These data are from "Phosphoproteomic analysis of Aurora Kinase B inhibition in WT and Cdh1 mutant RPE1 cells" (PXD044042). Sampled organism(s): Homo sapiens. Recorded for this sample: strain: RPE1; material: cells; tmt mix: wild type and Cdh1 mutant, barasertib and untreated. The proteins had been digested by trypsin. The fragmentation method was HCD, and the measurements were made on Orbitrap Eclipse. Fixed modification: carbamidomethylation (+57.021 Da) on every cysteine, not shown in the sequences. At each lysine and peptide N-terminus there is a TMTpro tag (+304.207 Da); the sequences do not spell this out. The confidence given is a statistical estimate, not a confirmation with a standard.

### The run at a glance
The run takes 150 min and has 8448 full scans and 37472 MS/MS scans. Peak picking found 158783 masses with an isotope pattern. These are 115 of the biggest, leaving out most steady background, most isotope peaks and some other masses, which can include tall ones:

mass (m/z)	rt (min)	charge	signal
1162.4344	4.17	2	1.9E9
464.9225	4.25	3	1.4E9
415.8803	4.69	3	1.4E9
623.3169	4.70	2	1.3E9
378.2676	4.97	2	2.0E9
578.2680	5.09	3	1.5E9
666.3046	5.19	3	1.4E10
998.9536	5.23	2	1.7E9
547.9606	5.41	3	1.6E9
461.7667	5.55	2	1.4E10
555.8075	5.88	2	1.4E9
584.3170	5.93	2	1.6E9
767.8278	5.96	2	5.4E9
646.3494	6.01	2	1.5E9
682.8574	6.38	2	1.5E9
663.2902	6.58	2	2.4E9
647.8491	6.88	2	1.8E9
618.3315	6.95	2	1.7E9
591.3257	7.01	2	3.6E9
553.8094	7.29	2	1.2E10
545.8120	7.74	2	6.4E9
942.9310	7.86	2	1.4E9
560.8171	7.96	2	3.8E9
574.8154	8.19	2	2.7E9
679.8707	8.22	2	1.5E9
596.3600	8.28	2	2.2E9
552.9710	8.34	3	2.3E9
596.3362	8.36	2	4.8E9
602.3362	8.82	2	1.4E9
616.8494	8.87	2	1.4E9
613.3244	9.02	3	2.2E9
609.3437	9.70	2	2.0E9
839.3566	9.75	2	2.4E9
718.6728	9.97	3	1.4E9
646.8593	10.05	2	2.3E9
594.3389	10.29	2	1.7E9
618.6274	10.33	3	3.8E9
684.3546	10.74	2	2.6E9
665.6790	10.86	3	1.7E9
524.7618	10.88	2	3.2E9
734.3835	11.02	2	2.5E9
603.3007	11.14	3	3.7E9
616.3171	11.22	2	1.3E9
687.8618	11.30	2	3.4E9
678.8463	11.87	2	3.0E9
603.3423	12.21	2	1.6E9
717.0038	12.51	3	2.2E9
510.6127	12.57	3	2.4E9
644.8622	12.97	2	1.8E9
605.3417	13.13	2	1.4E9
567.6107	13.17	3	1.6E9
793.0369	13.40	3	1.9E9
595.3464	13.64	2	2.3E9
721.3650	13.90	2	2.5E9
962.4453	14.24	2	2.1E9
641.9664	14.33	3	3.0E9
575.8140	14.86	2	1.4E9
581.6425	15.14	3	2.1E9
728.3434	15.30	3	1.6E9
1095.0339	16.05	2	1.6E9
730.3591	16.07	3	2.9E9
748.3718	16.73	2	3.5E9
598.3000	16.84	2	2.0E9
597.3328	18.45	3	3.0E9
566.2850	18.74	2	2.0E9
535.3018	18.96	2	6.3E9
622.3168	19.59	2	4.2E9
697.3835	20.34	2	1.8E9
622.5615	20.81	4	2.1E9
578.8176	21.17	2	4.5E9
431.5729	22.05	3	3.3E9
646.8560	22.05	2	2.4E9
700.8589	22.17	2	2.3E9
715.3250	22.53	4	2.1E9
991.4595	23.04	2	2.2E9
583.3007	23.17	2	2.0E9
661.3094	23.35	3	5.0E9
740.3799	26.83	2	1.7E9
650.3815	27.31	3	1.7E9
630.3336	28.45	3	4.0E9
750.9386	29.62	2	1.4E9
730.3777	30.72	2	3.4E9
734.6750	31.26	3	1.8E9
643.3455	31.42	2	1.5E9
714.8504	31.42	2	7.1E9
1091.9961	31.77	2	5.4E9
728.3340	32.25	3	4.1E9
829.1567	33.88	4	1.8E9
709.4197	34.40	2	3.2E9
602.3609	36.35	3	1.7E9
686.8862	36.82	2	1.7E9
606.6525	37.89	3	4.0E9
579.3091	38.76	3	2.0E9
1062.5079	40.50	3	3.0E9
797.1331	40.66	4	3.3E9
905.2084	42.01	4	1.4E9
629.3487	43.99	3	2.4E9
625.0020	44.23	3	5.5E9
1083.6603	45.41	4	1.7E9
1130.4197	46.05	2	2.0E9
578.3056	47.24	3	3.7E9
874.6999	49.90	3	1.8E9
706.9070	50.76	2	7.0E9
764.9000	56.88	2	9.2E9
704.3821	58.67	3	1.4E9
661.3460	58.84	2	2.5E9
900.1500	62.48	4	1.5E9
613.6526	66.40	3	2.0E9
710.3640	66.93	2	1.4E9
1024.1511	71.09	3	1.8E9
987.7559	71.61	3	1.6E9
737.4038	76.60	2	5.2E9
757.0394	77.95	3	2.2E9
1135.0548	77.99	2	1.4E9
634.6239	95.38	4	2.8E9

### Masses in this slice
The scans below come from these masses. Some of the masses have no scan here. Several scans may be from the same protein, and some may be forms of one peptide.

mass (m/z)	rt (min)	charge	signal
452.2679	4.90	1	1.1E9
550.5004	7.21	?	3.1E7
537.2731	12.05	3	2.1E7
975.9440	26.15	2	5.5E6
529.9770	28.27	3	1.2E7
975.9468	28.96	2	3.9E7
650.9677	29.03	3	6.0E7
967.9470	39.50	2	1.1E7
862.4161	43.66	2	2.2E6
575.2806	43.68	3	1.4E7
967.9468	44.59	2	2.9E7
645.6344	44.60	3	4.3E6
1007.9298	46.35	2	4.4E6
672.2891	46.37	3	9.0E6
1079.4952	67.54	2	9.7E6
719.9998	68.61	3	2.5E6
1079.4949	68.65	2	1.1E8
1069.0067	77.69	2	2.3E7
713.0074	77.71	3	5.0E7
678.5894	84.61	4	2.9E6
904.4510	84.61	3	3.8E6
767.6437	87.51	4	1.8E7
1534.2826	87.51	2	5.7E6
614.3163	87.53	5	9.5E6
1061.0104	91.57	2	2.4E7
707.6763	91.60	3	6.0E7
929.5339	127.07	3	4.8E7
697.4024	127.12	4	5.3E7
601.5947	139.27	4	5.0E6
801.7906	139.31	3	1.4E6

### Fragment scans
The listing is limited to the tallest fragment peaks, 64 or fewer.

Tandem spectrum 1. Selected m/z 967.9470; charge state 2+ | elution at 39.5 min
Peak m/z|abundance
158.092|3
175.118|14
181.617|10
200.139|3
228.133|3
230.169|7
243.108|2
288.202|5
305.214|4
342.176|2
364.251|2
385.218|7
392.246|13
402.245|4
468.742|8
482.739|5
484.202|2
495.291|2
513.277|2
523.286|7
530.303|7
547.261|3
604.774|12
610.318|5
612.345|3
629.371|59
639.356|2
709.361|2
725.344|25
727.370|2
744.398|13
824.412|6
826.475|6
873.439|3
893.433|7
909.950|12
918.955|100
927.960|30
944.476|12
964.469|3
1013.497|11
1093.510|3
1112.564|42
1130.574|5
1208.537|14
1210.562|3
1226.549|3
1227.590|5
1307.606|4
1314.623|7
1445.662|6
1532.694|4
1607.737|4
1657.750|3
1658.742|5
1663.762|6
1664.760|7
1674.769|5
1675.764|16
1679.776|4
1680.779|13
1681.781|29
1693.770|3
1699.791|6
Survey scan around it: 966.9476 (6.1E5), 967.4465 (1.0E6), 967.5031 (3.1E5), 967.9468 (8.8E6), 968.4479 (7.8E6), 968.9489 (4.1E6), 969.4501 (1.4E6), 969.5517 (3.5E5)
Annotation: prec-H3PO4++ = 918.96, y5 = 629.37, y10-H3PO4 = 1112.56, b4 = 725.34, b9-H3PO4 = 1208.54, y1 = 175.12, b1 = 392.25, y6 = 744.40, y8 = 944.48, y9-H3PO4 = 1013.50, y3-NH3 = 385.22, y12-H3PO4 = 1314.62, b2 = 523.29, b6-H3PO4 = 893.43, y4 = 530.30, y13-H3PO4 = 1445.66, b5 = 824.41, b3 = 610.32, y2 = 288.20, y11-H3PO4 = 1227.59, tag ion = 305.21, y3 = 402.25, b10-H3PO4 = 1307.61, b7-H3PO4 = 964.47, y7 = 873.44, y1-NH3 = 158.09, b8-H3PO4 = 1093.51, int VQ = 228.13, int VQ-CO = 200.14, y5-NH3 = 612.35, int QN = 243.11, y4-NH3 = 513.28, int VQN = 342.18, a2 = 495.29, y6-NH3 = 727.37, a1 = 364.25
Peptide: SMSDVS(ph)AEDVQNLR (0.99)
From: LIM domain only protein 7 (LMO7, Q8WWI1)

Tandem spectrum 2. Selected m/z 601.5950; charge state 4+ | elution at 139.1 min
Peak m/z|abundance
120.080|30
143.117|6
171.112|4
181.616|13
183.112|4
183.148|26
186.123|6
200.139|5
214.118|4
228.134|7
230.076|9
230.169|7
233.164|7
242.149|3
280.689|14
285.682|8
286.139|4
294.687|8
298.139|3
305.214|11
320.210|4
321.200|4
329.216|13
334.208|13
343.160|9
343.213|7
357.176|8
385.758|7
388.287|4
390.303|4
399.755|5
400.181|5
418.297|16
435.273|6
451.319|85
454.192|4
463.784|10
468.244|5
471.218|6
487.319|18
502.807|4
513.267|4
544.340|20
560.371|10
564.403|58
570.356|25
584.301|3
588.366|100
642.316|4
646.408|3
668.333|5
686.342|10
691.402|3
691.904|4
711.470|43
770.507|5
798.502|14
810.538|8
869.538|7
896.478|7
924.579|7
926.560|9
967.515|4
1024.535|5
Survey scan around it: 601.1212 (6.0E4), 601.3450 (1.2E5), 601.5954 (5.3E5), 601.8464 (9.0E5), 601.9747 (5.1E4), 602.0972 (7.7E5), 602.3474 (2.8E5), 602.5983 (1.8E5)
Annotation: b3-H3PO4 = 588.37, y1 = 451.32, y2 = 564.40, y3 = 711.47, imm. F = 120.08, b2-H3PO4 = 487.32, b1 = 418.30, b5-H3PO4 = 798.50, tag ion = 305.21, b3 = 686.34, int DN = 230.08, int LDN = 343.16, b7-H3PO4 = 926.56, y4 = 810.54, int AGLD = 357.18, b6-H3PO4 = 869.54, int NI = 228.13, y5 = 924.58, b5 = 896.48, int NV-CO = 186.12, int GL-CO = 143.12, int GLDN = 400.18, int NI-CO = 200.14, b7 = 1024.54, b3-H2O = 668.33, b6 = 967.52, a1 = 390.30, int GLD = 286.14, int GL = 171.11, int NV = 214.12, int IAG = 242.15
Peptide: LS(ph)TPIAGLDNINVFLK (0.90) / LST(ph)PIAGLDNINVFLK (0.10)
These differ only in where the modification sits.
From: LIM domain only protein 7 (LMO7, Q8WWI1)

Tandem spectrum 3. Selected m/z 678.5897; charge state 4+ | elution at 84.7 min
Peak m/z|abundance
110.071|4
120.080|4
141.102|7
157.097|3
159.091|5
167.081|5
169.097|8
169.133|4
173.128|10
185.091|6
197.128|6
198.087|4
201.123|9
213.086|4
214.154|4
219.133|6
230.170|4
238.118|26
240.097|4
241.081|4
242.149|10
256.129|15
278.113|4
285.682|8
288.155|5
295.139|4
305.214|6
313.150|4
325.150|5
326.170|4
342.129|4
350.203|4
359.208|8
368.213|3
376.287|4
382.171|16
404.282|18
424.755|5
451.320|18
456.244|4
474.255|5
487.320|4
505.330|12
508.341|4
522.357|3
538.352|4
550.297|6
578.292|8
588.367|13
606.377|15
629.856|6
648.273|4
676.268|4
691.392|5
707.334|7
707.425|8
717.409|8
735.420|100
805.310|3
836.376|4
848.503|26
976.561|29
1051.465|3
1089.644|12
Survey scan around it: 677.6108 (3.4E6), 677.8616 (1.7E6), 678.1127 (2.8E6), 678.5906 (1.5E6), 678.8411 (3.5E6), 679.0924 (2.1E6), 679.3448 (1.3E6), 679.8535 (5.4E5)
Annotation: b4 = 735.42, b6 = 976.56, int PAS-H2O = 238.12, b5 = 848.50, b1 = 404.28, b3 = 606.38, int PAS = 256.13, b3-H2O = 588.37, b7 = 1089.64, b2 = 505.33, int IQ = 242.15, y2-H2O = 201.12, a4 = 707.43, int PA = 169.10, b4-H2O = 717.41, int PA-CO = 141.10, int PV = 197.13, y2 = 219.13, tag ion = 305.21, int PS = 185.09, y5 = 474.26, int PS-H2O = 167.08, y3-H2O = 288.16, int PV-CO = 169.13, int PSQ = 313.15, int PSQ-H2O = 295.14, y5-H2O = 456.24, int PVE = 326.17, b2-H2O = 487.32, int IQ-CO = 214.15, a1 = 376.29, int PS-CO = 157.10
Peptide: VTTEIQLPSQSPVEEQS(ph)PASLS (0.45) / VTTEIQLPSQS(ph)PVEEQSPASLS (0.35) / VTTEIQLPS(ph)QSPVEEQSPASLS (0.05)
These differ only in where the modification sits.
From: LIM domain only protein 7 (LMO7, Q8WWI1)

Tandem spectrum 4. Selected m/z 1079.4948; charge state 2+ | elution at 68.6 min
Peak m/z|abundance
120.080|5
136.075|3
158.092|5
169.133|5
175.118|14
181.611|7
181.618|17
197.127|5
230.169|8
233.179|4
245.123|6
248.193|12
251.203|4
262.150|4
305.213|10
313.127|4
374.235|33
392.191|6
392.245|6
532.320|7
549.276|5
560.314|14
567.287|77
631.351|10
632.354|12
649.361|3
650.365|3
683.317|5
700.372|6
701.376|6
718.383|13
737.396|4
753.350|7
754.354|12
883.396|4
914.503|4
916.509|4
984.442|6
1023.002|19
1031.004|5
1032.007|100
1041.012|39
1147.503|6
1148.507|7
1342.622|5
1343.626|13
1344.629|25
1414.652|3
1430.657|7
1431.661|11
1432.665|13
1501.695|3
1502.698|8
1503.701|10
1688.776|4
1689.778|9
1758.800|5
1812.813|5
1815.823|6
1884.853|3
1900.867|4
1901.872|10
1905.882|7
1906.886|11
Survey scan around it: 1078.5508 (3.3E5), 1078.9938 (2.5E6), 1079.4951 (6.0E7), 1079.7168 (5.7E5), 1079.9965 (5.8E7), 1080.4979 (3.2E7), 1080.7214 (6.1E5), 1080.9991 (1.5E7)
Annotation: y5 = 567.29, b2-H2O = 560.31, y1 = 175.12, b4-H3PO4 = 718.38, b3-H2O = 631.35, tag ion = 305.21, y7 = 753.35, y2-NH3 = 245.12, b1 = 392.25, y3-NH3 = 392.19, imm. F = 120.08, y5-H2O = 549.28, y12 = 1342.62, y1-NH3 = 158.09, y2 = 262.15, b6-H3PO4 = 914.50, imm. Y = 136.08, b3 = 649.36
Peptide: SWAS(ph)PVYTEADGTFSR (0.95)
From: a variant or close relative of LIM domain only protein 7 (LMO7, Q8WWI1)

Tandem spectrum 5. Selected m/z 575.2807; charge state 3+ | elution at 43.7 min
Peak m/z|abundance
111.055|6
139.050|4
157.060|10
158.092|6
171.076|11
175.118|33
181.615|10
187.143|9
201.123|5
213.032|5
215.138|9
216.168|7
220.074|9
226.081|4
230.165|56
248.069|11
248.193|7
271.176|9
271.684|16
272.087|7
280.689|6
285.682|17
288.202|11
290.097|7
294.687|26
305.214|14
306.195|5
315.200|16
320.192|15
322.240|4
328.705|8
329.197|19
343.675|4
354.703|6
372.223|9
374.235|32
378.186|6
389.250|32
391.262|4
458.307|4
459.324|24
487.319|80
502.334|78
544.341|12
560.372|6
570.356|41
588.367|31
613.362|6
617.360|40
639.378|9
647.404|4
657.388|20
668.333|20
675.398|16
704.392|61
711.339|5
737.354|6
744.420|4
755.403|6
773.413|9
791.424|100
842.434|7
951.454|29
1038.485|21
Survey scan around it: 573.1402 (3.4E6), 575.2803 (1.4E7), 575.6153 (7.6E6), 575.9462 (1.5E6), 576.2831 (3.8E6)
Annotation: y7 = 791.42, b2-H3PO4 = 487.32, y4 = 502.33, y6 = 704.39, y5 = 617.36, y1 = 175.12, y3 = 389.25, b3-H3PO4 = 588.37, y8 = 951.45, y9 = 1038.49, b3-H2O = 668.33, b4-H3PO4 = 675.40, tag ion = 305.21, int SC = 248.07, y2 = 288.20, int SC-CO = 220.07, y3-NH3 = 372.22, y7-H2O = 773.41, int LT = 215.14, y2-NH3 = 271.18, int LT-CO = 187.14, int SSD-H2O = 272.09, int SSD = 290.10, y1-NH3 = 158.09
Peptide: S(ph)LTSCSSDITLR (0.99)
From: LIM domain only protein 7 (LMO7, Q8WWI1)

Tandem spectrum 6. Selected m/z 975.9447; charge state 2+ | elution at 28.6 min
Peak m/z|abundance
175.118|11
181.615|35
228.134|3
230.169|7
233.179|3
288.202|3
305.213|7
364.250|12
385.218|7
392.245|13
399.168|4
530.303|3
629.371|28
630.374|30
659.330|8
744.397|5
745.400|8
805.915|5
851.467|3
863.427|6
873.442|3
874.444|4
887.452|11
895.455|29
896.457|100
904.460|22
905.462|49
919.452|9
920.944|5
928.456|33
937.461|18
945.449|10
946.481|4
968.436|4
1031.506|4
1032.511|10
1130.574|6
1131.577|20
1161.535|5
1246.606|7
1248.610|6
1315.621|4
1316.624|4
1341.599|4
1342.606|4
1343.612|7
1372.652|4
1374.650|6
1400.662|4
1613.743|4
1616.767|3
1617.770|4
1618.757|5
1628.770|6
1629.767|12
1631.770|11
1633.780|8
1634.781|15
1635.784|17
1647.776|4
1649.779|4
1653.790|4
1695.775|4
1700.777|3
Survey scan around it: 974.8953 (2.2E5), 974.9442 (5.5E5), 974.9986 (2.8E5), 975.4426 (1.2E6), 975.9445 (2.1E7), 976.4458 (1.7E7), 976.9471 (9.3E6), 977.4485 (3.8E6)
Compared with scan 1, this peptide measures about 16.00 Da heavier. The peaks in common include scan 1's b1, y1, y2, y4, y5, y6 and y7.
Annotation: y5 = 629.37, b1 = 392.25, a1 = 364.25, y1 = 175.12, tag ion = 305.21, y3-NH3 = 385.22, y10 = 1130.57, y6 = 744.40, y9 = 1031.51, y7 = 873.44, y2 = 288.20, y4 = 530.30
Peptide: SM(ox)S(ph)DVSAEDVQNLR (0.85)
From: LIM domain only protein 7 (LMO7, Q8WWI1)

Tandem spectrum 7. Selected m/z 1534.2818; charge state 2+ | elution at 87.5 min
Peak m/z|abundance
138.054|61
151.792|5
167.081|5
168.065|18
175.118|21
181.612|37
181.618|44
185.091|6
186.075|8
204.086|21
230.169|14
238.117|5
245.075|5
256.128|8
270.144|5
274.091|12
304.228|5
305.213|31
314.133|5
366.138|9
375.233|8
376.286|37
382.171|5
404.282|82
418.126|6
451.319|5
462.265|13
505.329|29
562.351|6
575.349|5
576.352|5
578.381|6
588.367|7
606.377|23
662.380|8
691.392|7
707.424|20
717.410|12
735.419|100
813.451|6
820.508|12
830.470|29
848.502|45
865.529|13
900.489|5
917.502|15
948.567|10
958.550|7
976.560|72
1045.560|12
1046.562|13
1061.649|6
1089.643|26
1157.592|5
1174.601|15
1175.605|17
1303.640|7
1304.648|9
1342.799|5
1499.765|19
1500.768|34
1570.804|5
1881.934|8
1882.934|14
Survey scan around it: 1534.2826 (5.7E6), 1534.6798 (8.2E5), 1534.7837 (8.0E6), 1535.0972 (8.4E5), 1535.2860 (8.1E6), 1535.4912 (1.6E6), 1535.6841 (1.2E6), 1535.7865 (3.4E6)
Annotation: b4 = 735.42, b1 = 404.28, b6 = 976.56, b5 = 848.50, a1 = 376.29, y14 13C = 1500.77, tag ion = 305.21, y8 = 830.47, b2 = 505.33, b7 = 1089.64, b3 = 606.38, y1 = 175.12, a4 = 707.42, y14 = 1499.77, y11 13C = 1175.61, y9 = 917.50, y11 = 1174.60, y4 = 462.27, y10 13C = 1046.56, a5 = 820.51, y10 = 1045.56, b4-H2O = 717.41, a6 = 948.57, y12 13C = 1304.65, y3 = 375.23, y6 = 662.38, int SPA = 256.13, y12 = 1303.64, b6-H2O = 958.55, b3-H2O = 588.37, int PS = 185.09, a7 = 1061.65, a3 = 578.38, y8-NH3 = 813.45, y5 = 575.35, int SPA-H2O = 238.12, int PS-H2O = 167.08
Peptide: VTTEIQLPSQS(ph)PVEEQSPASLSSLR (0.70) / VTTEIQLPS(ph)QSPVEEQSPASLSSLR (0.25)
These differ only in where the modification sits.
From: LIM domain only protein 7 (LMO7, Q8WWI1)

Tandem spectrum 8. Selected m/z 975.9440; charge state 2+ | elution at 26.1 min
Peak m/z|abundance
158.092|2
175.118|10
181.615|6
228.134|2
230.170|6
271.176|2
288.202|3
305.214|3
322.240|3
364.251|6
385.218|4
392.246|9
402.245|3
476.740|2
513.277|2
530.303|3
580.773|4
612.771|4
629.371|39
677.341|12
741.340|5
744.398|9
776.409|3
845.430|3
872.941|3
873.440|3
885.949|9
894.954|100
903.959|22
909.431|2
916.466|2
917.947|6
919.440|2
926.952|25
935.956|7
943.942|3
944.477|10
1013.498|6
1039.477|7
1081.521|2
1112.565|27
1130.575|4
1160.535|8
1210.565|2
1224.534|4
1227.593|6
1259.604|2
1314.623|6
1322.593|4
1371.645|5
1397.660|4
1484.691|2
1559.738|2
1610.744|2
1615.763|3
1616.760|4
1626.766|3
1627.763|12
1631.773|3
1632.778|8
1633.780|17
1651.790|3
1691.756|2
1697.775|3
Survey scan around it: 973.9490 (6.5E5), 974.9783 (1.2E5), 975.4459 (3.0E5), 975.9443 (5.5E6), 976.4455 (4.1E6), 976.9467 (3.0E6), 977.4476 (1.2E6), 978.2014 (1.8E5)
Same precursor as scan 6, but 2 min earlier. A modification may sit on another residue here, which would move the fragments between the two sites. The peaks in common include that scan's b1, y1, y2, y4, y5, y6 and y7.
Annotation: y5 = 629.37, y10-H3PO4 = 1112.57, prec-H3PO4++ = 926.95, b4-CH4SO = 677.34, y8 = 944.48, y1 = 175.12, y6 = 744.40, b1 = 392.25, y9-H3PO4 = 1013.50, y11-H3PO4 = 1227.59, y12-H3PO4 = 1314.62, a1 = 364.25, b4 = 741.34, b9-H3PO4 = 1224.53, y3-NH3 = 385.22, y4 = 530.30, tag ion = 305.21, prec-CH4SO++ = 943.94, y2 = 288.20, y7 = 873.44, b5-CH4SO = 776.41, y3 = 402.25, b6-H3PO4 = 909.43, y1-NH3 = 158.09, y2-NH3 = 271.18, y4-NH3 = 513.28
Peptide: SM(ox)SDVS(ph)AEDVQNLR (0.99)
From: LIM domain only protein 7 (LMO7, Q8WWI1)

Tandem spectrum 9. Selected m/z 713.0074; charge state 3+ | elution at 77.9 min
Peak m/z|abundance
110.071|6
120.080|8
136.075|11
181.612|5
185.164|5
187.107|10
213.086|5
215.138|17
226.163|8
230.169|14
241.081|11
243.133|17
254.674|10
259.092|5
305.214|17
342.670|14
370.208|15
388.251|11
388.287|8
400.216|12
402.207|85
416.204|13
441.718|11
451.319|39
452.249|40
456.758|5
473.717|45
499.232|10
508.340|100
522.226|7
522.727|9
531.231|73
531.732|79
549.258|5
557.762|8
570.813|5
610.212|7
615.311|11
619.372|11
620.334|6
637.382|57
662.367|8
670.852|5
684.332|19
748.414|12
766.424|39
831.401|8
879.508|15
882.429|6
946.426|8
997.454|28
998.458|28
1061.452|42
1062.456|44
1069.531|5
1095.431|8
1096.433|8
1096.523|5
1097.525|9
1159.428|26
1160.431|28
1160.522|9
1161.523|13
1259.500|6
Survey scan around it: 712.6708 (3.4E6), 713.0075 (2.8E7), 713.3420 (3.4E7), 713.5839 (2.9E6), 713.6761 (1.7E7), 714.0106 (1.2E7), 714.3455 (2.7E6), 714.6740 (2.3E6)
Annotation: y2 = 508.34, y3 = 637.38, b6-H3PO4 13C = 1062.46, b6-H3PO4 = 1061.45, b1 = 452.25, y1 = 451.32, y4 = 766.42, b6 13C = 1160.43, b6 = 1159.43, b3-H3PO4 = 684.33, tag ion = 305.21, y5 = 879.51, y4-H2O = 748.41, imm. Y = 136.08, b2 = 615.31, y3-H2O = 619.37, y2++ = 254.67, b7-H3PO4 = 1160.52, y1++ = 226.16, b6-CH4SO 13C = 1096.43, b5-H3PO4 = 946.43, imm. F = 120.08, b4-H3PO4 = 831.40, b6-CH4SO = 1095.43
Peptide: M(ox)YS(ph)FDDVLEEGK (0.99)
From: LIM domain only protein 7 (LMO7, Q8WWI1)

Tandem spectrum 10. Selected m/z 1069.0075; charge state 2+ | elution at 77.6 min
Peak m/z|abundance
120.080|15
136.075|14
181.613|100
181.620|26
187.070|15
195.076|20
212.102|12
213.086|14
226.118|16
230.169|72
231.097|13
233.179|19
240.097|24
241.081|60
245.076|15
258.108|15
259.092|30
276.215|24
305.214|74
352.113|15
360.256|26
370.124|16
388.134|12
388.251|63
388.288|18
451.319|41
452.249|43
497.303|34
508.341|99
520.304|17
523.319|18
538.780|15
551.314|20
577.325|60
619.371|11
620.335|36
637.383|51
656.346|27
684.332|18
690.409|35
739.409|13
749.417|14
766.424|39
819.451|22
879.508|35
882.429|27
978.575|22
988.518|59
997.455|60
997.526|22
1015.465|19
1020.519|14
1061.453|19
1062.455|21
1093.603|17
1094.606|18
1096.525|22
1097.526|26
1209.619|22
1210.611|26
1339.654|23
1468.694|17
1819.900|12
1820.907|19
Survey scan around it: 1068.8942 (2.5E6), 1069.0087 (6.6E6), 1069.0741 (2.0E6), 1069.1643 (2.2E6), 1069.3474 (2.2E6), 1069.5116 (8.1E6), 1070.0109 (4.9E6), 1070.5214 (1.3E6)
The same neutral mass as scan 9, in a different charge state and at about the same time. The peaks in common include scan 9's b1, y1, y2, y3, y4 and y5.
Annotation: y2 = 508.34, tag ion = 305.21, y3 = 637.38, b1 = 452.25, y1 = 451.32, y4 = 766.42, y5 = 879.51, y6 = 978.58, b6-H3PO4 13C = 1062.46, b2-CH4SO = 551.31, b6-H3PO4 = 1061.45, y7 13C = 1094.61, b3-H3PO4 = 684.33, y7 = 1093.60, imm. F = 120.08, imm. Y = 136.08, y3-H2O = 619.37
Peptide: M(ox)YS(ph)FDDVLEEGK (0.99)
From: LIM domain only protein 7 (LMO7, Q8WWI1)

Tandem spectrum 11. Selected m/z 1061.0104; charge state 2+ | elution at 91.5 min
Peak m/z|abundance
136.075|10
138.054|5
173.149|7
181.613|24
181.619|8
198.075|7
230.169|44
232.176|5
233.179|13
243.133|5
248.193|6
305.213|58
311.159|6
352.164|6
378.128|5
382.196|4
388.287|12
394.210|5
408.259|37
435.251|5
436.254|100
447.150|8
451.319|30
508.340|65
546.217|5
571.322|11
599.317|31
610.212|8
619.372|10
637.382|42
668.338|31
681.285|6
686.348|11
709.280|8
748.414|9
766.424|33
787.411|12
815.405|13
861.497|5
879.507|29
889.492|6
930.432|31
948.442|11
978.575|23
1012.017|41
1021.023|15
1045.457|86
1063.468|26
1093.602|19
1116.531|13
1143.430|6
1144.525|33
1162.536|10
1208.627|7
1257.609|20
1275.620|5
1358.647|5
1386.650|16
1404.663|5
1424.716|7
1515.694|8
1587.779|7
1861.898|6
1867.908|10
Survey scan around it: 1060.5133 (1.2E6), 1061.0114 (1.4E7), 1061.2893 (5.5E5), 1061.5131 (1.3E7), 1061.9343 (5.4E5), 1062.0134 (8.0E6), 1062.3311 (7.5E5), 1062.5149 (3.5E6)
Compared with scan 9, this peptide measures about 15.99 Da lighter. Recurring here: that scan's y1, y2, y3, y4 and y5. Shifted by that mass: that scan's b1 to 436.25, b2 to 599.32, b6 to 1143.43.
Annotation: b1 = 436.25, b6-H3PO4 = 1045.46, y2 = 508.34, tag ion = 305.21, y3 = 637.38, prec-H3PO4++ = 1012.02, a1 = 408.26, y4 = 766.42, b7-H3PO4 = 1144.53, b3-H3PO4 = 668.34, b5-H3PO4 = 930.43, b2 = 599.32, y1 = 451.32, y5 = 879.51, y6 = 978.58, b8-H3PO4 = 1257.61, y7 = 1093.60, b9-H3PO4 = 1386.65, b4-H3PO4 = 815.41, a2 = 571.32, imm. Y = 136.08, y3-H2O = 619.37, y4-H2O = 748.41, b10-H3PO4 = 1515.69, y10-H3PO4 = 1424.72, y8 = 1208.63, y11-H3PO4 = 1587.78, b6 = 1143.43, int FDD = 378.13, int LE = 243.13, y5-H2O = 861.50
Peptide: MYS(ph)FDDVLEEGK (0.99)
From: LIM domain only protein 7 (LMO7, Q8WWI1)

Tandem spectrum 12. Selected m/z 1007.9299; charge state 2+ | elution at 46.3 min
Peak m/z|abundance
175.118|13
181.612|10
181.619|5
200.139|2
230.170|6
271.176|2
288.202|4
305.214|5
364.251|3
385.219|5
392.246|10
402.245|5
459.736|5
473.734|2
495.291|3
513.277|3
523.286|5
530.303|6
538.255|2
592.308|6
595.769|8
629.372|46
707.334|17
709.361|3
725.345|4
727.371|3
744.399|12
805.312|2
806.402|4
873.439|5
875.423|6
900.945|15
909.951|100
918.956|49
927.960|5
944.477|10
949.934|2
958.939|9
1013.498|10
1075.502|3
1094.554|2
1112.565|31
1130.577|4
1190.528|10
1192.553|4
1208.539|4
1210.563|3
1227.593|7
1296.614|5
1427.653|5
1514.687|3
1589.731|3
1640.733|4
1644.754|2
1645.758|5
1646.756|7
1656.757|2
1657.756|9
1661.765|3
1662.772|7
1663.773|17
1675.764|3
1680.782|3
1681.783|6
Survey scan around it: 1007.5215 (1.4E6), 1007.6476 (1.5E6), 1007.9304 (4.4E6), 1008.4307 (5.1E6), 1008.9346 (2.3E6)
Against scan 1, the neutral mass is about 79.97 Da heavier. Shared peaks include that scan's y1, y2, y3, y4, y5, y6, y7 and y8. Moved by the same mass: that scan's b4 to 805.31.
Annotation: y5 = 629.37, y10-H3PO4 = 1112.57, b4-H3PO4 = 707.33, y1 = 175.12, y6 = 744.40, y8 = 944.48, y9-H3PO4 = 1013.50, b1 = 392.25, prec-H3PO4++ = 958.94, y11-H3PO4 = 1227.59, b3-H3PO4 = 592.31, y4 = 530.30, tag ion = 305.21, b2 = 523.29, y3-NH3 = 385.22, y3 = 402.25, y7 = 873.44, b5-H3PO4 = 806.40, y2 = 288.20, y6-NH3 = 727.37, a1 = 364.25, a2 = 495.29, y4-NH3 = 513.28, b4 = 805.31, y2-NH3 = 271.18
Peptide: SMS(ph)DVS(ph)AEDVQNLR (0.99)
From: LIM domain only protein 7 (LMO7, Q8WWI1)

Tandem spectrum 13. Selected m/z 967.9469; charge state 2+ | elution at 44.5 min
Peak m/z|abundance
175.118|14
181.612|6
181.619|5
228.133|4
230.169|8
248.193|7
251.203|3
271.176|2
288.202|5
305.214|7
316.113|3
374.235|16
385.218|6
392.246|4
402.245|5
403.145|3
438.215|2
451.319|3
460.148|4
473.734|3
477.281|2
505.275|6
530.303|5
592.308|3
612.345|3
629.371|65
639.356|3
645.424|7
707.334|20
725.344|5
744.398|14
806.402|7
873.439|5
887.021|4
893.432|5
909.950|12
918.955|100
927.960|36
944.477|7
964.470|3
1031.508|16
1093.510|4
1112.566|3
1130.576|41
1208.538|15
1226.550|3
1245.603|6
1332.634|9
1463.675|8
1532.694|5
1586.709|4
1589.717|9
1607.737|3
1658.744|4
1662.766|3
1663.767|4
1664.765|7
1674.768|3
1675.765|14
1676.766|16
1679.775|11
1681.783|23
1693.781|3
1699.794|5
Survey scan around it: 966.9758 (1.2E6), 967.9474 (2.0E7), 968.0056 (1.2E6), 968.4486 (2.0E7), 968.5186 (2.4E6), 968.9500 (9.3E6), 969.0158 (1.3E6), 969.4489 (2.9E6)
Same precursor as scan 1, but 5 min later. A modification may sit on another residue here, which would move the fragments between the two sites. The peaks in common include scan 1's y1, y2, y3, y4, y5, y6, y7 and y8.
Annotation: prec-H3PO4++ = 918.96, y5 = 629.37, y10 = 1130.58, b4-H3PO4 = 707.33, y9 = 1031.51, b9-H3PO4 = 1208.54, y1 = 175.12, y6 = 744.40, y12 = 1332.63, y13 = 1463.68, b5-H3PO4 = 806.40, y8 = 944.48, tag ion = 305.21, y3-NH3 = 385.22, b2-H3PO4 = 505.28, y11 = 1245.60, y4 = 530.30, y7 = 873.44, y3 = 402.25, b6-H3PO4 = 893.43, y2 = 288.20, int VQ = 228.13, b8-H3PO4 = 1093.51, int SAED = 403.15, y10-H2O = 1112.57, b7-H3PO4 = 964.47, b3-H3PO4 = 592.31, y5-NH3 = 612.35, int AED = 316.11, y2-NH3 = 271.18
Peptide: S(ph)MSDVSAEDVQNLR (0.98)
From: LIM domain only protein 7 (LMO7, Q8WWI1)

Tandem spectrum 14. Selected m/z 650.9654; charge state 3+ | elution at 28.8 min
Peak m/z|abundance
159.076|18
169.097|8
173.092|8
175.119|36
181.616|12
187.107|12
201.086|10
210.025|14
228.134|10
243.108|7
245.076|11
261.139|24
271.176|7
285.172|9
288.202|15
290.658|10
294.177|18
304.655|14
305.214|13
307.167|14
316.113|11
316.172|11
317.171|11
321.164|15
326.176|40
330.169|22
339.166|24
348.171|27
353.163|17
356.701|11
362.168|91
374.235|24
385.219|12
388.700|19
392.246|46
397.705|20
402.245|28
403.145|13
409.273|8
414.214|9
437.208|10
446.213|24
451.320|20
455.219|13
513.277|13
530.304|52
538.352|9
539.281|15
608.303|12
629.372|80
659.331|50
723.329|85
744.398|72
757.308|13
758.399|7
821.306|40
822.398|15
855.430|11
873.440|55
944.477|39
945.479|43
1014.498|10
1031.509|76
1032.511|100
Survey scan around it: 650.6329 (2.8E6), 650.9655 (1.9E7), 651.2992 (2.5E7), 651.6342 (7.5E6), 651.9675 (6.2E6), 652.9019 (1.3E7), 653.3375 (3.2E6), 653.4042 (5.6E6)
Same neutral mass as scan 6, in a different charge state and at about the same time. Recurring here: that scan's b1, y1, y2, y4, y5, y6, y7 and y9.
Annotation: b4-H3PO4 = 723.33, y5 = 629.37, y9 = 1031.51, y6 = 744.40, y7 = 873.44, y4 = 530.30, b1 = 392.25, y8 13C = 945.48, b4 = 821.31, y8 = 944.48, y1 = 175.12, y3 = 402.25, int SA = 159.08, y2 = 288.20, b2 = 539.28, b5-H3PO4 = 822.40, y4-NH3 = 513.28, b4-CH4SO = 757.31, int SAED = 403.15, tag ion = 305.21, int VS = 187.11, b3-H3PO4 = 608.30, y3-NH3 = 385.22, int ED = 245.08, int AED = 316.11, y7-H2O = 855.43, int AE = 201.09, int VQ = 228.13, int AE-CO = 173.09, int VS-H2O = 169.10, int QN = 243.11, y2-NH3 = 271.18
Peptide: SM(ox)S(ph)DVSAEDVQNLR (0.95)
From: LIM domain only protein 7 (LMO7, Q8WWI1)

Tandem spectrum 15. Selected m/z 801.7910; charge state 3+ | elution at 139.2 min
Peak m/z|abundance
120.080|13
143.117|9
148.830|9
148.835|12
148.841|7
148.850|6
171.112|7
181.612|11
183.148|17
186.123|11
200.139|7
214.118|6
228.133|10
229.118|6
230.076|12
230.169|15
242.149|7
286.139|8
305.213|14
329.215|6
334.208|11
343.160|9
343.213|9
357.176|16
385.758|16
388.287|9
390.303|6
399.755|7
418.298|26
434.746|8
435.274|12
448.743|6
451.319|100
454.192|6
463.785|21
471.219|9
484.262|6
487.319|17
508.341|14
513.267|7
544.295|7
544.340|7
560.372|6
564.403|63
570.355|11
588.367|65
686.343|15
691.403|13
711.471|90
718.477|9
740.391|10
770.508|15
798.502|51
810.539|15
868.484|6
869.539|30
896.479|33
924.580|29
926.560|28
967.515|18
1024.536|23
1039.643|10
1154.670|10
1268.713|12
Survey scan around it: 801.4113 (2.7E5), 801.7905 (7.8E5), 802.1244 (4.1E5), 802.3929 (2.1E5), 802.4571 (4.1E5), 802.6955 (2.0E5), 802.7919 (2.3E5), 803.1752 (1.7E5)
The same neutral mass as scan 2, in a different charge state and at about the same time. The peaks in common include scan 2's b5, b6, b7, y1, y2, y3, y4 and y5.
Annotation: y1 = 451.32, y3 = 711.47, b3-H3PO4 = 588.37, y2 = 564.40, b5-H3PO4 = 798.50, b5 = 896.48, b6-H3PO4 = 869.54, y5 = 924.58, b7-H3PO4 = 926.56, b1 = 418.30, b7 = 1024.54, b6 = 967.52, b2-H3PO4 = 487.32, int AGLD = 357.18, b3 = 686.34, y4 = 810.54, tag ion = 305.21, imm. F = 120.08, int DN = 230.08, b10-H3PO4 = 1268.71, int NV-CO = 186.12, b8-H3PO4 = 1039.64, b9-H3PO4 = 1154.67, int NI = 228.13, int GL-CO = 143.12, int LDN = 343.16, int GLD = 286.14, int GL = 171.11, int IAG = 242.15, int NI-CO = 200.14, a1 = 390.30, int NV = 214.12, a5 = 868.48, int LD = 229.12
Peptide: LS(ph)TPIAGLDNINVFLK (0.65) / LST(ph)PIAGLDNINVFLK (0.30)
These differ only in where the modification sits.
From: LIM domain only protein 7 (LMO7, Q8WWI1)

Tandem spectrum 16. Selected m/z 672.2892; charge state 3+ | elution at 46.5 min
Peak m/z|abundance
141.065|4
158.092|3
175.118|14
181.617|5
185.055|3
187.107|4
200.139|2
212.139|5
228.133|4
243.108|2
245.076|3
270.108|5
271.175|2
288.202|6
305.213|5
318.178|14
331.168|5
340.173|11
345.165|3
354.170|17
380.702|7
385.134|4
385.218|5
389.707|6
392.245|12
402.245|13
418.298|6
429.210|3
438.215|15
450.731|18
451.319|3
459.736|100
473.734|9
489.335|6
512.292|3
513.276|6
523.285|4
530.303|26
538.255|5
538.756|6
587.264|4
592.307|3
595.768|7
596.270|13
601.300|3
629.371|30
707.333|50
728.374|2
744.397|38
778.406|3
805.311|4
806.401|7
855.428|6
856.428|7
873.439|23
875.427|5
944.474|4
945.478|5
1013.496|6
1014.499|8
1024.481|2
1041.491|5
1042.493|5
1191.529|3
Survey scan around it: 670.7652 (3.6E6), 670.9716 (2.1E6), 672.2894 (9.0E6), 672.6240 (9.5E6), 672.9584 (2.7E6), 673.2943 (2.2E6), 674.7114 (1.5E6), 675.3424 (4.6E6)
The same neutral mass as scan 12, in a different charge state and at about the same time. Shared peaks include that scan's y1, y2, y3, y4, y5, y6, y7 and y8.
Annotation: b4-H3PO4 = 707.33, y6 = 744.40, y5 = 629.37, y4 = 530.30, y7 = 873.44, y1 = 175.12, y3 = 402.25, b1 = 392.25, b5-H3PO4 = 806.40, y7-H2O 13C = 856.43, y7-H2O = 855.43, y4-NH3 = 513.28, y9-H3PO4 = 1013.50, y2 = 288.20, tag ion = 305.21, y3-NH3 = 385.22, b4 = 805.31, b2 = 523.29, int VQ = 228.13, y8 = 944.47, y1-NH3 = 158.09, b3-H3PO4 = 592.31, int ED = 245.08, y4-H2O = 512.29, y2-NH3 = 271.18, int QN = 243.11, int VQ-CO = 200.14
Peptide: SMS(ph)DVS(ph)AEDVQNLR (0.99)
From: LIM domain only protein 7 (LMO7, Q8WWI1)

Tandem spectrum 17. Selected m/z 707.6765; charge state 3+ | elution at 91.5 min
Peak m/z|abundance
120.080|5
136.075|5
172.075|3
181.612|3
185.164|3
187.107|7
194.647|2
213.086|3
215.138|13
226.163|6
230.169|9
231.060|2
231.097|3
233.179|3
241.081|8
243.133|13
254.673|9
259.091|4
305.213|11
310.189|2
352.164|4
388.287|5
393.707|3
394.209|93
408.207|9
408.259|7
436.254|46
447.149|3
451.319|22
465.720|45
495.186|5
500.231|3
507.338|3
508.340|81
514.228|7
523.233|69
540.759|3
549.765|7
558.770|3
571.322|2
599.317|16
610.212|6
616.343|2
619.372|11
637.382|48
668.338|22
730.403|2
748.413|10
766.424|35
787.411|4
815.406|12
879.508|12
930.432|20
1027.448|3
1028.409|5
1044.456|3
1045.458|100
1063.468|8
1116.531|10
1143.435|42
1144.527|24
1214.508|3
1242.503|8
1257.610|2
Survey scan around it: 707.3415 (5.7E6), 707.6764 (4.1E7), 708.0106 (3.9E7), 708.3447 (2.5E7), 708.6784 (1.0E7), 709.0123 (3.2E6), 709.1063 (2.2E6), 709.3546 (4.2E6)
Same neutral mass as scan 11, in a different charge state and at about the same time. The peaks in common include scan 11's b1, b2, b6, y1, y2, y3, y4 and y5.
Annotation: b6-H3PO4 = 1045.46, y2 = 508.34, y3 = 637.38, b1 = 436.25, b6 = 1143.44, y4 = 766.42, b7-H3PO4 = 1144.53, y1 = 451.32, b3-H3PO4 = 668.34, b5-H3PO4 = 930.43, b2 = 599.32, int LE-CO = 215.14, int LE = 243.13, y5 = 879.51, b4-H3PO4 = 815.41, tag ion = 305.21, y3-H2O = 619.37, y4-H2O = 748.41, y2++ = 254.67, b7 = 1242.50, int EE-H2O = 241.08, a1 = 408.26, y1++ = 226.16, imm. F = 120.08, imm. Y = 136.08, b5 = 1028.41, int EE = 259.09, a7 = 1214.51, int EE-CO = 231.10, a2 = 571.32, b8-H3PO4 = 1257.61, int DD = 231.06, y3-H2O++ = 310.19
Peptide: MYS(ph)FDDVLEEGK (0.99)
From: LIM domain only protein 7 (LMO7, Q8WWI1)

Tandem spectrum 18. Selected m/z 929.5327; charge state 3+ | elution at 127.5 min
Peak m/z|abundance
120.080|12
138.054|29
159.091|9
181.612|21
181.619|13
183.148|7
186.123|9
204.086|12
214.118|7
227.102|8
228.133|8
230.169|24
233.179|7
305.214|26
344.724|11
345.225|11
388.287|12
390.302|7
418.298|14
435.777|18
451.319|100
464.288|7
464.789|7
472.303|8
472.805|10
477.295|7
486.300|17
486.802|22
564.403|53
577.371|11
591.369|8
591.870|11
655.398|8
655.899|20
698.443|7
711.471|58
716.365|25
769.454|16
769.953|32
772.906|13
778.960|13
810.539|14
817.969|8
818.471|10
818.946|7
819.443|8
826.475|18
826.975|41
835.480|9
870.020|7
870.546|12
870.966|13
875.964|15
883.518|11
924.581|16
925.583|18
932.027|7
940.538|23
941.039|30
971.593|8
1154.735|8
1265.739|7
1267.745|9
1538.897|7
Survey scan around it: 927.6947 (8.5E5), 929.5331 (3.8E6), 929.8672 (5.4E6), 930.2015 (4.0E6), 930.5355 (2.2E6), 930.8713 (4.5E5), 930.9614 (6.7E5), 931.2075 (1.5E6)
Against scan 2, this peptide measures about 383.23 Da heavier. Shared peaks include that scan's b1, y1, y2, y3, y4 and y5.
Annotation: y1 = 451.32, y3 = 711.47, y2 = 564.40, tag ion = 305.21, y5 13C = 925.58, b5-H3PO4++ = 435.78, b13-H3PO4++ = 826.48, b6-H3PO4++ = 486.30, y5 = 924.58, b12-H3PO4++ = 769.45, y4 = 810.54, b1 = 418.30, imm. F = 120.08, b5-H3PO4 = 870.55, b3++ = 344.72, b8-H3PO4++ 13C = 591.87, b8-H3PO4++ = 591.37, b10-H3PO4++ = 655.40, b6-H3PO4 = 971.59, a1 = 390.30
Peptide: INRLS(ph)TPIAGLDNINVFLK (0.90) / INRLST(ph)PIAGLDNINVFLK (0.05)
These differ only in where the modification sits.
From: LIM domain only protein 7 (LMO7, Q8WWI1)

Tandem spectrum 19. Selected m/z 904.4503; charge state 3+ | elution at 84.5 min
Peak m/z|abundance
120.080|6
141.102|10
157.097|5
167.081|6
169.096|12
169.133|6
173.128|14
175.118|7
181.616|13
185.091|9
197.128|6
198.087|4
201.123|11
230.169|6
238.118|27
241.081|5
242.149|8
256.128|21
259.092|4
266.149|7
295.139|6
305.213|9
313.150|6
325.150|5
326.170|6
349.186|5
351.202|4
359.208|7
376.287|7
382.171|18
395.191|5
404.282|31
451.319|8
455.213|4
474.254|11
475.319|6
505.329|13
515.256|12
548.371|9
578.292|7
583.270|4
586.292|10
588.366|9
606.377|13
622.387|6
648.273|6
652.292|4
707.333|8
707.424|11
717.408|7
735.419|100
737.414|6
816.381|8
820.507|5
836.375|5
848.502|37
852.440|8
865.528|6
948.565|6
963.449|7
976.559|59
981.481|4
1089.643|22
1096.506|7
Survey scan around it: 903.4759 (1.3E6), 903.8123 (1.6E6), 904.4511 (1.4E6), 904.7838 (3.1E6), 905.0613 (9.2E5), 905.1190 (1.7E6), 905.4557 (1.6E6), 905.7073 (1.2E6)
Annotation: b4 = 735.42, b6 = 976.56, b5 = 848.50, b1 = 404.28, int PAS-H2O = 238.12, b7 = 1089.64, int PAS = 256.13, b3 = 606.38, b2 = 505.33, int PA = 169.10, a4 = 707.42, y5 = 474.25, y2-H2O = 201.12, int PA-CO = 141.10, tag ion = 305.21, b3-H2O = 588.37, int PS = 185.09, int IQ = 242.15, b4-H2O = 717.41, a1 = 376.29, a6 = 948.57, int PV = 197.13, int PV-CO = 169.13, int PSQ-H2O = 295.14, int PVE = 326.17, int PS-H2O = 167.08, int PSQ = 313.15, a5 = 820.51, int PS-CO = 157.10, int EE-H2O = 241.08, int EE = 259.09, int PVEE = 455.21, int PVEEQ = 583.27
Peptide: VTTEIQLPSQSPVEEQS(ph)PASLS (0.50) / VTTEIQLPSQS(ph)PVEEQSPASLS (0.30) / VTTEIQLPS(ph)QSPVEEQSPASLS (0.05)
These differ only in where the modification sits.
From: LIM domain only protein 7 (LMO7, Q8WWI1)

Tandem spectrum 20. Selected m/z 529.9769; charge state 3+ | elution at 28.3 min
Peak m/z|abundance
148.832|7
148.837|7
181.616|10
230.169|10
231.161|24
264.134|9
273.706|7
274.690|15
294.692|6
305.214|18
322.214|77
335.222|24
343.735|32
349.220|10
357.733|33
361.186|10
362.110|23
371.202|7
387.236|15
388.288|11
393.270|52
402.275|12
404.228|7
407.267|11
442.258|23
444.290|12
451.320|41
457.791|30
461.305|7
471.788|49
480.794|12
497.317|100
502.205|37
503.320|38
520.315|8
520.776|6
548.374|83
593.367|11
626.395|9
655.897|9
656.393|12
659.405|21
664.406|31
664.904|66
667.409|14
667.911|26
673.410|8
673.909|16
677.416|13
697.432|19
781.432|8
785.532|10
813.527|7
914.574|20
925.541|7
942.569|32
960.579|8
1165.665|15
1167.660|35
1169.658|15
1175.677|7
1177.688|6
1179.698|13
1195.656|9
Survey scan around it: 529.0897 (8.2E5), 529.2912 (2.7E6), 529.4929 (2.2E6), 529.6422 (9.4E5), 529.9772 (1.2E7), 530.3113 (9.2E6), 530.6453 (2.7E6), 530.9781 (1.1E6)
Annotation: prec-H3PO4+++ = 497.32, y2 = 548.37, b3-H3PO4++ = 322.21, b6-H3PO4++ = 471.79, y1 = 451.32, b4-H3PO4++ = 357.73, b6-H3PO4 = 942.57, b1++ = 231.16, y3-H2O = 659.41, tag ion = 305.21, y2++ = 274.69, y3 = 677.42, b5-H3PO4++ = 407.27, b7-H3PO4++ = 520.32, b3++ = 371.20, b5-H3PO4 = 813.53, b6++ = 520.78
Peptide: RIS(ph)AVEPK (0.99)
From: LIM domain only protein 7 (LMO7, Q8WWI1)

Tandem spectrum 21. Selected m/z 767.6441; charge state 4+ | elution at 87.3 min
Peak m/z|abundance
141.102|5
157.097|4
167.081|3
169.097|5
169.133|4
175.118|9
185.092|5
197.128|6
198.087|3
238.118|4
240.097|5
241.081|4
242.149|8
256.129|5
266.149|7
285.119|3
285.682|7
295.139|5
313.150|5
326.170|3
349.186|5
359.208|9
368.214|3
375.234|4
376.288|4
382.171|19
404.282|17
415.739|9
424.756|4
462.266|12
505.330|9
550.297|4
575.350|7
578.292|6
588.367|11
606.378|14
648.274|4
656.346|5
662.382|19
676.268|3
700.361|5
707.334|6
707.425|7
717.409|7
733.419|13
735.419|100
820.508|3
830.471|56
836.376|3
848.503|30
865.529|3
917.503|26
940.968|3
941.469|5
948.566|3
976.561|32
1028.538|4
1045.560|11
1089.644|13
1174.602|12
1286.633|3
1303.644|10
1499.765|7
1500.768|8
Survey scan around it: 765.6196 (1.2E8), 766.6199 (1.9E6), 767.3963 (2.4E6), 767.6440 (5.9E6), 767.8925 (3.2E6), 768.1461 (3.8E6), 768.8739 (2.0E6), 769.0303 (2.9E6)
Annotation: b4 = 735.42, y8 = 830.47, b6 = 976.56, b5 = 848.50, y9 = 917.50, y6 = 662.38, b1 = 404.28, b3 = 606.38, y7 = 733.42, b7 = 1089.64, y4 = 462.27, y11 = 1174.60, b3-H2O = 588.37, y10 = 1045.56, y12 = 1303.64, b2 = 505.33, y1 = 175.12, y8++ = 415.74, y14 13C = 1500.77, int IQ = 242.15, a4 = 707.43, y5 = 575.35, y14 = 1499.77, b4-H2O = 717.41, int PV = 197.13, y18-H3PO4++ 13C = 941.47, int PSQ-H2O = 295.14, int PA = 169.10, int SPA = 256.13, int PS = 185.09, int PSQ = 313.15, int PA-CO = 141.10, int PV-CO = 169.13, y3 = 375.23, a1 = 376.29, int PS-CO = 157.10, int SPA-H2O = 238.12, y10-NH3 = 1028.54, int PSQS(ph)PV = 676.27, int PS-H2O = 167.08, int PVE = 326.17, a6 = 948.57, y18-H3PO4++ = 940.97, a5 = 820.51
Peptide: VTTEIQLPSQS(ph)PVEEQSPASLSSLR (0.80) / VTTEIQLPS(ph)QSPVEEQSPASLSSLR (0.20)
These differ only in where the modification sits.
From: LIM domain only protein 7 (LMO7, Q8WWI1)

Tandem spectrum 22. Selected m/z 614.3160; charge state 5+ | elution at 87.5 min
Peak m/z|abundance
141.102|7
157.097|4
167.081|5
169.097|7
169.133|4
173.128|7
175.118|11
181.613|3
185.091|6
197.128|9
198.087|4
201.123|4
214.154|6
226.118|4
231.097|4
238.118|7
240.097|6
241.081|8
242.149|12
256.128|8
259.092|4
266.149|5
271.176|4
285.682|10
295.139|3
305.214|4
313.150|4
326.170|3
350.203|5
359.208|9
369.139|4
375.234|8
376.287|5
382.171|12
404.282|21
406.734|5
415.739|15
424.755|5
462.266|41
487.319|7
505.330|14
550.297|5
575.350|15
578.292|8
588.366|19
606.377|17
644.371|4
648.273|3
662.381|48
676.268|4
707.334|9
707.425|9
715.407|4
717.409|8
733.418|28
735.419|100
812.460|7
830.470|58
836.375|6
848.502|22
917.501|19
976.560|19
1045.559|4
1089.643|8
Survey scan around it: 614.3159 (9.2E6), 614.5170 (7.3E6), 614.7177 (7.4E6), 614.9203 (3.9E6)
Annotation: b4 = 735.42, y8 = 830.47, y6 = 662.38, y4 = 462.27, y7 = 733.42, b5 = 848.50, b1 = 404.28, b3-H2O = 588.37, b6 = 976.56, y9 = 917.50, b3 = 606.38, y5 = 575.35, y8++ = 415.74, b2 = 505.33, int IQ = 242.15, y1 = 175.12, a4 = 707.43, int PV = 197.13, int SPA = 256.13, b4-H2O = 717.41, y3 = 375.23, b7 = 1089.64, int EE-H2O = 241.08, int PA = 169.10, int SL-CO = 173.13, y8-H2O = 812.46, b2-H2O = 487.32, int SPA-H2O = 238.12, int PA-CO = 141.10, int IQ-CO = 214.15, int PS = 185.09, int PS-H2O = 167.08, a1 = 376.29, y8-H2O++ = 406.73, tag ion = 305.21, y10 = 1045.56, y7-H2O = 715.41, int PS-CO = 157.10, int PV-CO = 169.13, y6-H2O = 644.37, int EE = 259.09, int SL = 201.12, int TE = 231.10, int PSQ = 313.15, y2-NH3 = 271.18, int PSQS(ph)PV = 676.27, int PVE = 326.17, int PSQ-H2O = 295.14
Peptide: VTTEIQLPSQS(ph)PVEEQSPASLSSLR (0.80) / VTTEIQLPS(ph)QSPVEEQSPASLSSLR (0.20)
These differ only in where the modification sits.
From: LIM domain only protein 7 (LMO7, Q8WWI1)

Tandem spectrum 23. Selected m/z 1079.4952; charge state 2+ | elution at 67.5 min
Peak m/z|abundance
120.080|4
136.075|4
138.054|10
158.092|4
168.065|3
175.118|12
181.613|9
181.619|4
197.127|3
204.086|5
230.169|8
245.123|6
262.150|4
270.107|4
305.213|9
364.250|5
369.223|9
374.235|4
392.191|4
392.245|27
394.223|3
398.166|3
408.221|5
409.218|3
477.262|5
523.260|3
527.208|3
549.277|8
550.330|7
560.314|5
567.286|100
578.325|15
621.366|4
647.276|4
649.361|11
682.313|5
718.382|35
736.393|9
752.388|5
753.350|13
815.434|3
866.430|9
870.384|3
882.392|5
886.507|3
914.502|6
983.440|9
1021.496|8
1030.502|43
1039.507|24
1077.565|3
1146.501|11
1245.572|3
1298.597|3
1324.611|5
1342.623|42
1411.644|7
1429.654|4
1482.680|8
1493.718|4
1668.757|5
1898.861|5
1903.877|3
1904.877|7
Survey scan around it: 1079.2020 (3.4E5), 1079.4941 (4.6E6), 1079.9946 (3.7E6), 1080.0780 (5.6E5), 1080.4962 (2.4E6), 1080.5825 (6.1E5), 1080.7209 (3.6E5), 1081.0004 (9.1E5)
The same precursor as scan 4. The peaks in common include that scan's b1, b3, y1, y2, y5, y7 and y12.
Annotation: y5 = 567.29, prec-H3PO4++ = 1030.50, y12 = 1342.62, b4-H3PO4 = 718.38, b1 = 392.25, b2 = 578.33, y7 = 753.35, y1 = 175.12, y10 = 1146.50, b3 = 649.36, tag ion = 305.21, y9 = 983.44, y14-H3PO4 = 1482.68, y5-H2O = 549.28, a2 = 550.33, y13-H3PO4 = 1411.64, b6-H3PO4 = 914.50, y2-NH3 = 245.12, a1 = 364.25, y15-H3PO4 = 1668.76, y8 = 882.39, y12-H2O = 1324.61, y6 = 682.31, b2-H2O = 560.31, y3-NH3 = 392.19, imm. F = 120.08, b11-H3PO4 = 1493.72, imm. Y = 136.08, y1-NH3 = 158.09, a3 = 621.37, y2 = 262.15, y3 = 409.22, b7-H3PO4 = 1077.57, b5-H3PO4 = 815.43, int PV = 197.13, y11 = 1245.57
Peptide: SWAS(ph)PVYTEADGTFSR (0.99)
From: a variant or close relative of LIM domain only protein 7 (LMO7, Q8WWI1)

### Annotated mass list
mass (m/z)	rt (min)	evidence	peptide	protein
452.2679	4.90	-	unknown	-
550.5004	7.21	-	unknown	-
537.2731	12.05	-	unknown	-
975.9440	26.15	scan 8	SM(ox)SDVS(ph)AEDVQNLR	LMO7
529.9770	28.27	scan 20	RIS(ph)AVEPK	LMO7
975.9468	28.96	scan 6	SM(ox)S(ph)DVSAEDVQNLR	LMO7
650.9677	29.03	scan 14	SM(ox)S(ph)DVSAEDVQNLR	LMO7
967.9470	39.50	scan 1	SMSDVS(ph)AEDVQNLR	LMO7
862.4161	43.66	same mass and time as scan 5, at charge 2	S(ph)LTSCSSDITLR	LMO7
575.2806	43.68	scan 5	S(ph)LTSCSSDITLR	LMO7
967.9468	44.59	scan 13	S(ph)MSDVSAEDVQNLR	LMO7
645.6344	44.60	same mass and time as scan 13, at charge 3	S(ph)MSDVSAEDVQNLR	LMO7
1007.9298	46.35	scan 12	SMS(ph)DVS(ph)AEDVQNLR	LMO7
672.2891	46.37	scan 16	SMS(ph)DVS(ph)AEDVQNLR	LMO7
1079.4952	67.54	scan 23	SWAS(ph)PVYTEADGTFSR	a variant or close relative of LMO7
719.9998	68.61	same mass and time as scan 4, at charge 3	SWAS(ph)PVYTEADGTFSR	a variant or close relative of LMO7
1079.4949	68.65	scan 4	SWAS(ph)PVYTEADGTFSR	a variant or close relative of LMO7
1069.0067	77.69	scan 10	M(ox)YS(ph)FDDVLEEGK	LMO7
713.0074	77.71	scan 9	M(ox)YS(ph)FDDVLEEGK	LMO7
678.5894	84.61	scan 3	VTTEIQLPSQSPVEEQS(ph)PASLS (site uncertain)	LMO7
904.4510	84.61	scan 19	VTTEIQLPSQSPVEEQS(ph)PASLS (site uncertain)	LMO7
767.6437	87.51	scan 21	VTTEIQLPSQS(ph)PVEEQSPASLSSLR (site uncertain)	LMO7
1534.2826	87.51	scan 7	VTTEIQLPSQS(ph)PVEEQSPASLSSLR (site uncertain)	LMO7
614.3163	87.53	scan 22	VTTEIQLPSQS(ph)PVEEQSPASLSSLR (site uncertain)	LMO7
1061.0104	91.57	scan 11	MYS(ph)FDDVLEEGK	LMO7
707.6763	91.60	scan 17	MYS(ph)FDDVLEEGK	LMO7
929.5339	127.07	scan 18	INRLS(ph)TPIAGLDNINVFLK (site uncertain)	LMO7
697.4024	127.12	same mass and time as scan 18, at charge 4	INRLS(ph)TPIAGLDNINVFLK (site uncertain)	LMO7
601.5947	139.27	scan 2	LS(ph)TPIAGLDNINVFLK (site uncertain)	LMO7
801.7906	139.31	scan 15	LS(ph)TPIAGLDNINVFLK (site uncertain)	LMO7

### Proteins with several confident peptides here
- Scans 1, 2, 3, 4, 5, 6, 7, 8, 9, 10, 11, 12, 13, 14, 15, 16, 17, 18, 19, 20, 21, 22 and 23: 9 peptides of LIM domain only protein 7 (LMO7, Q8WWI1) or of its close relatives.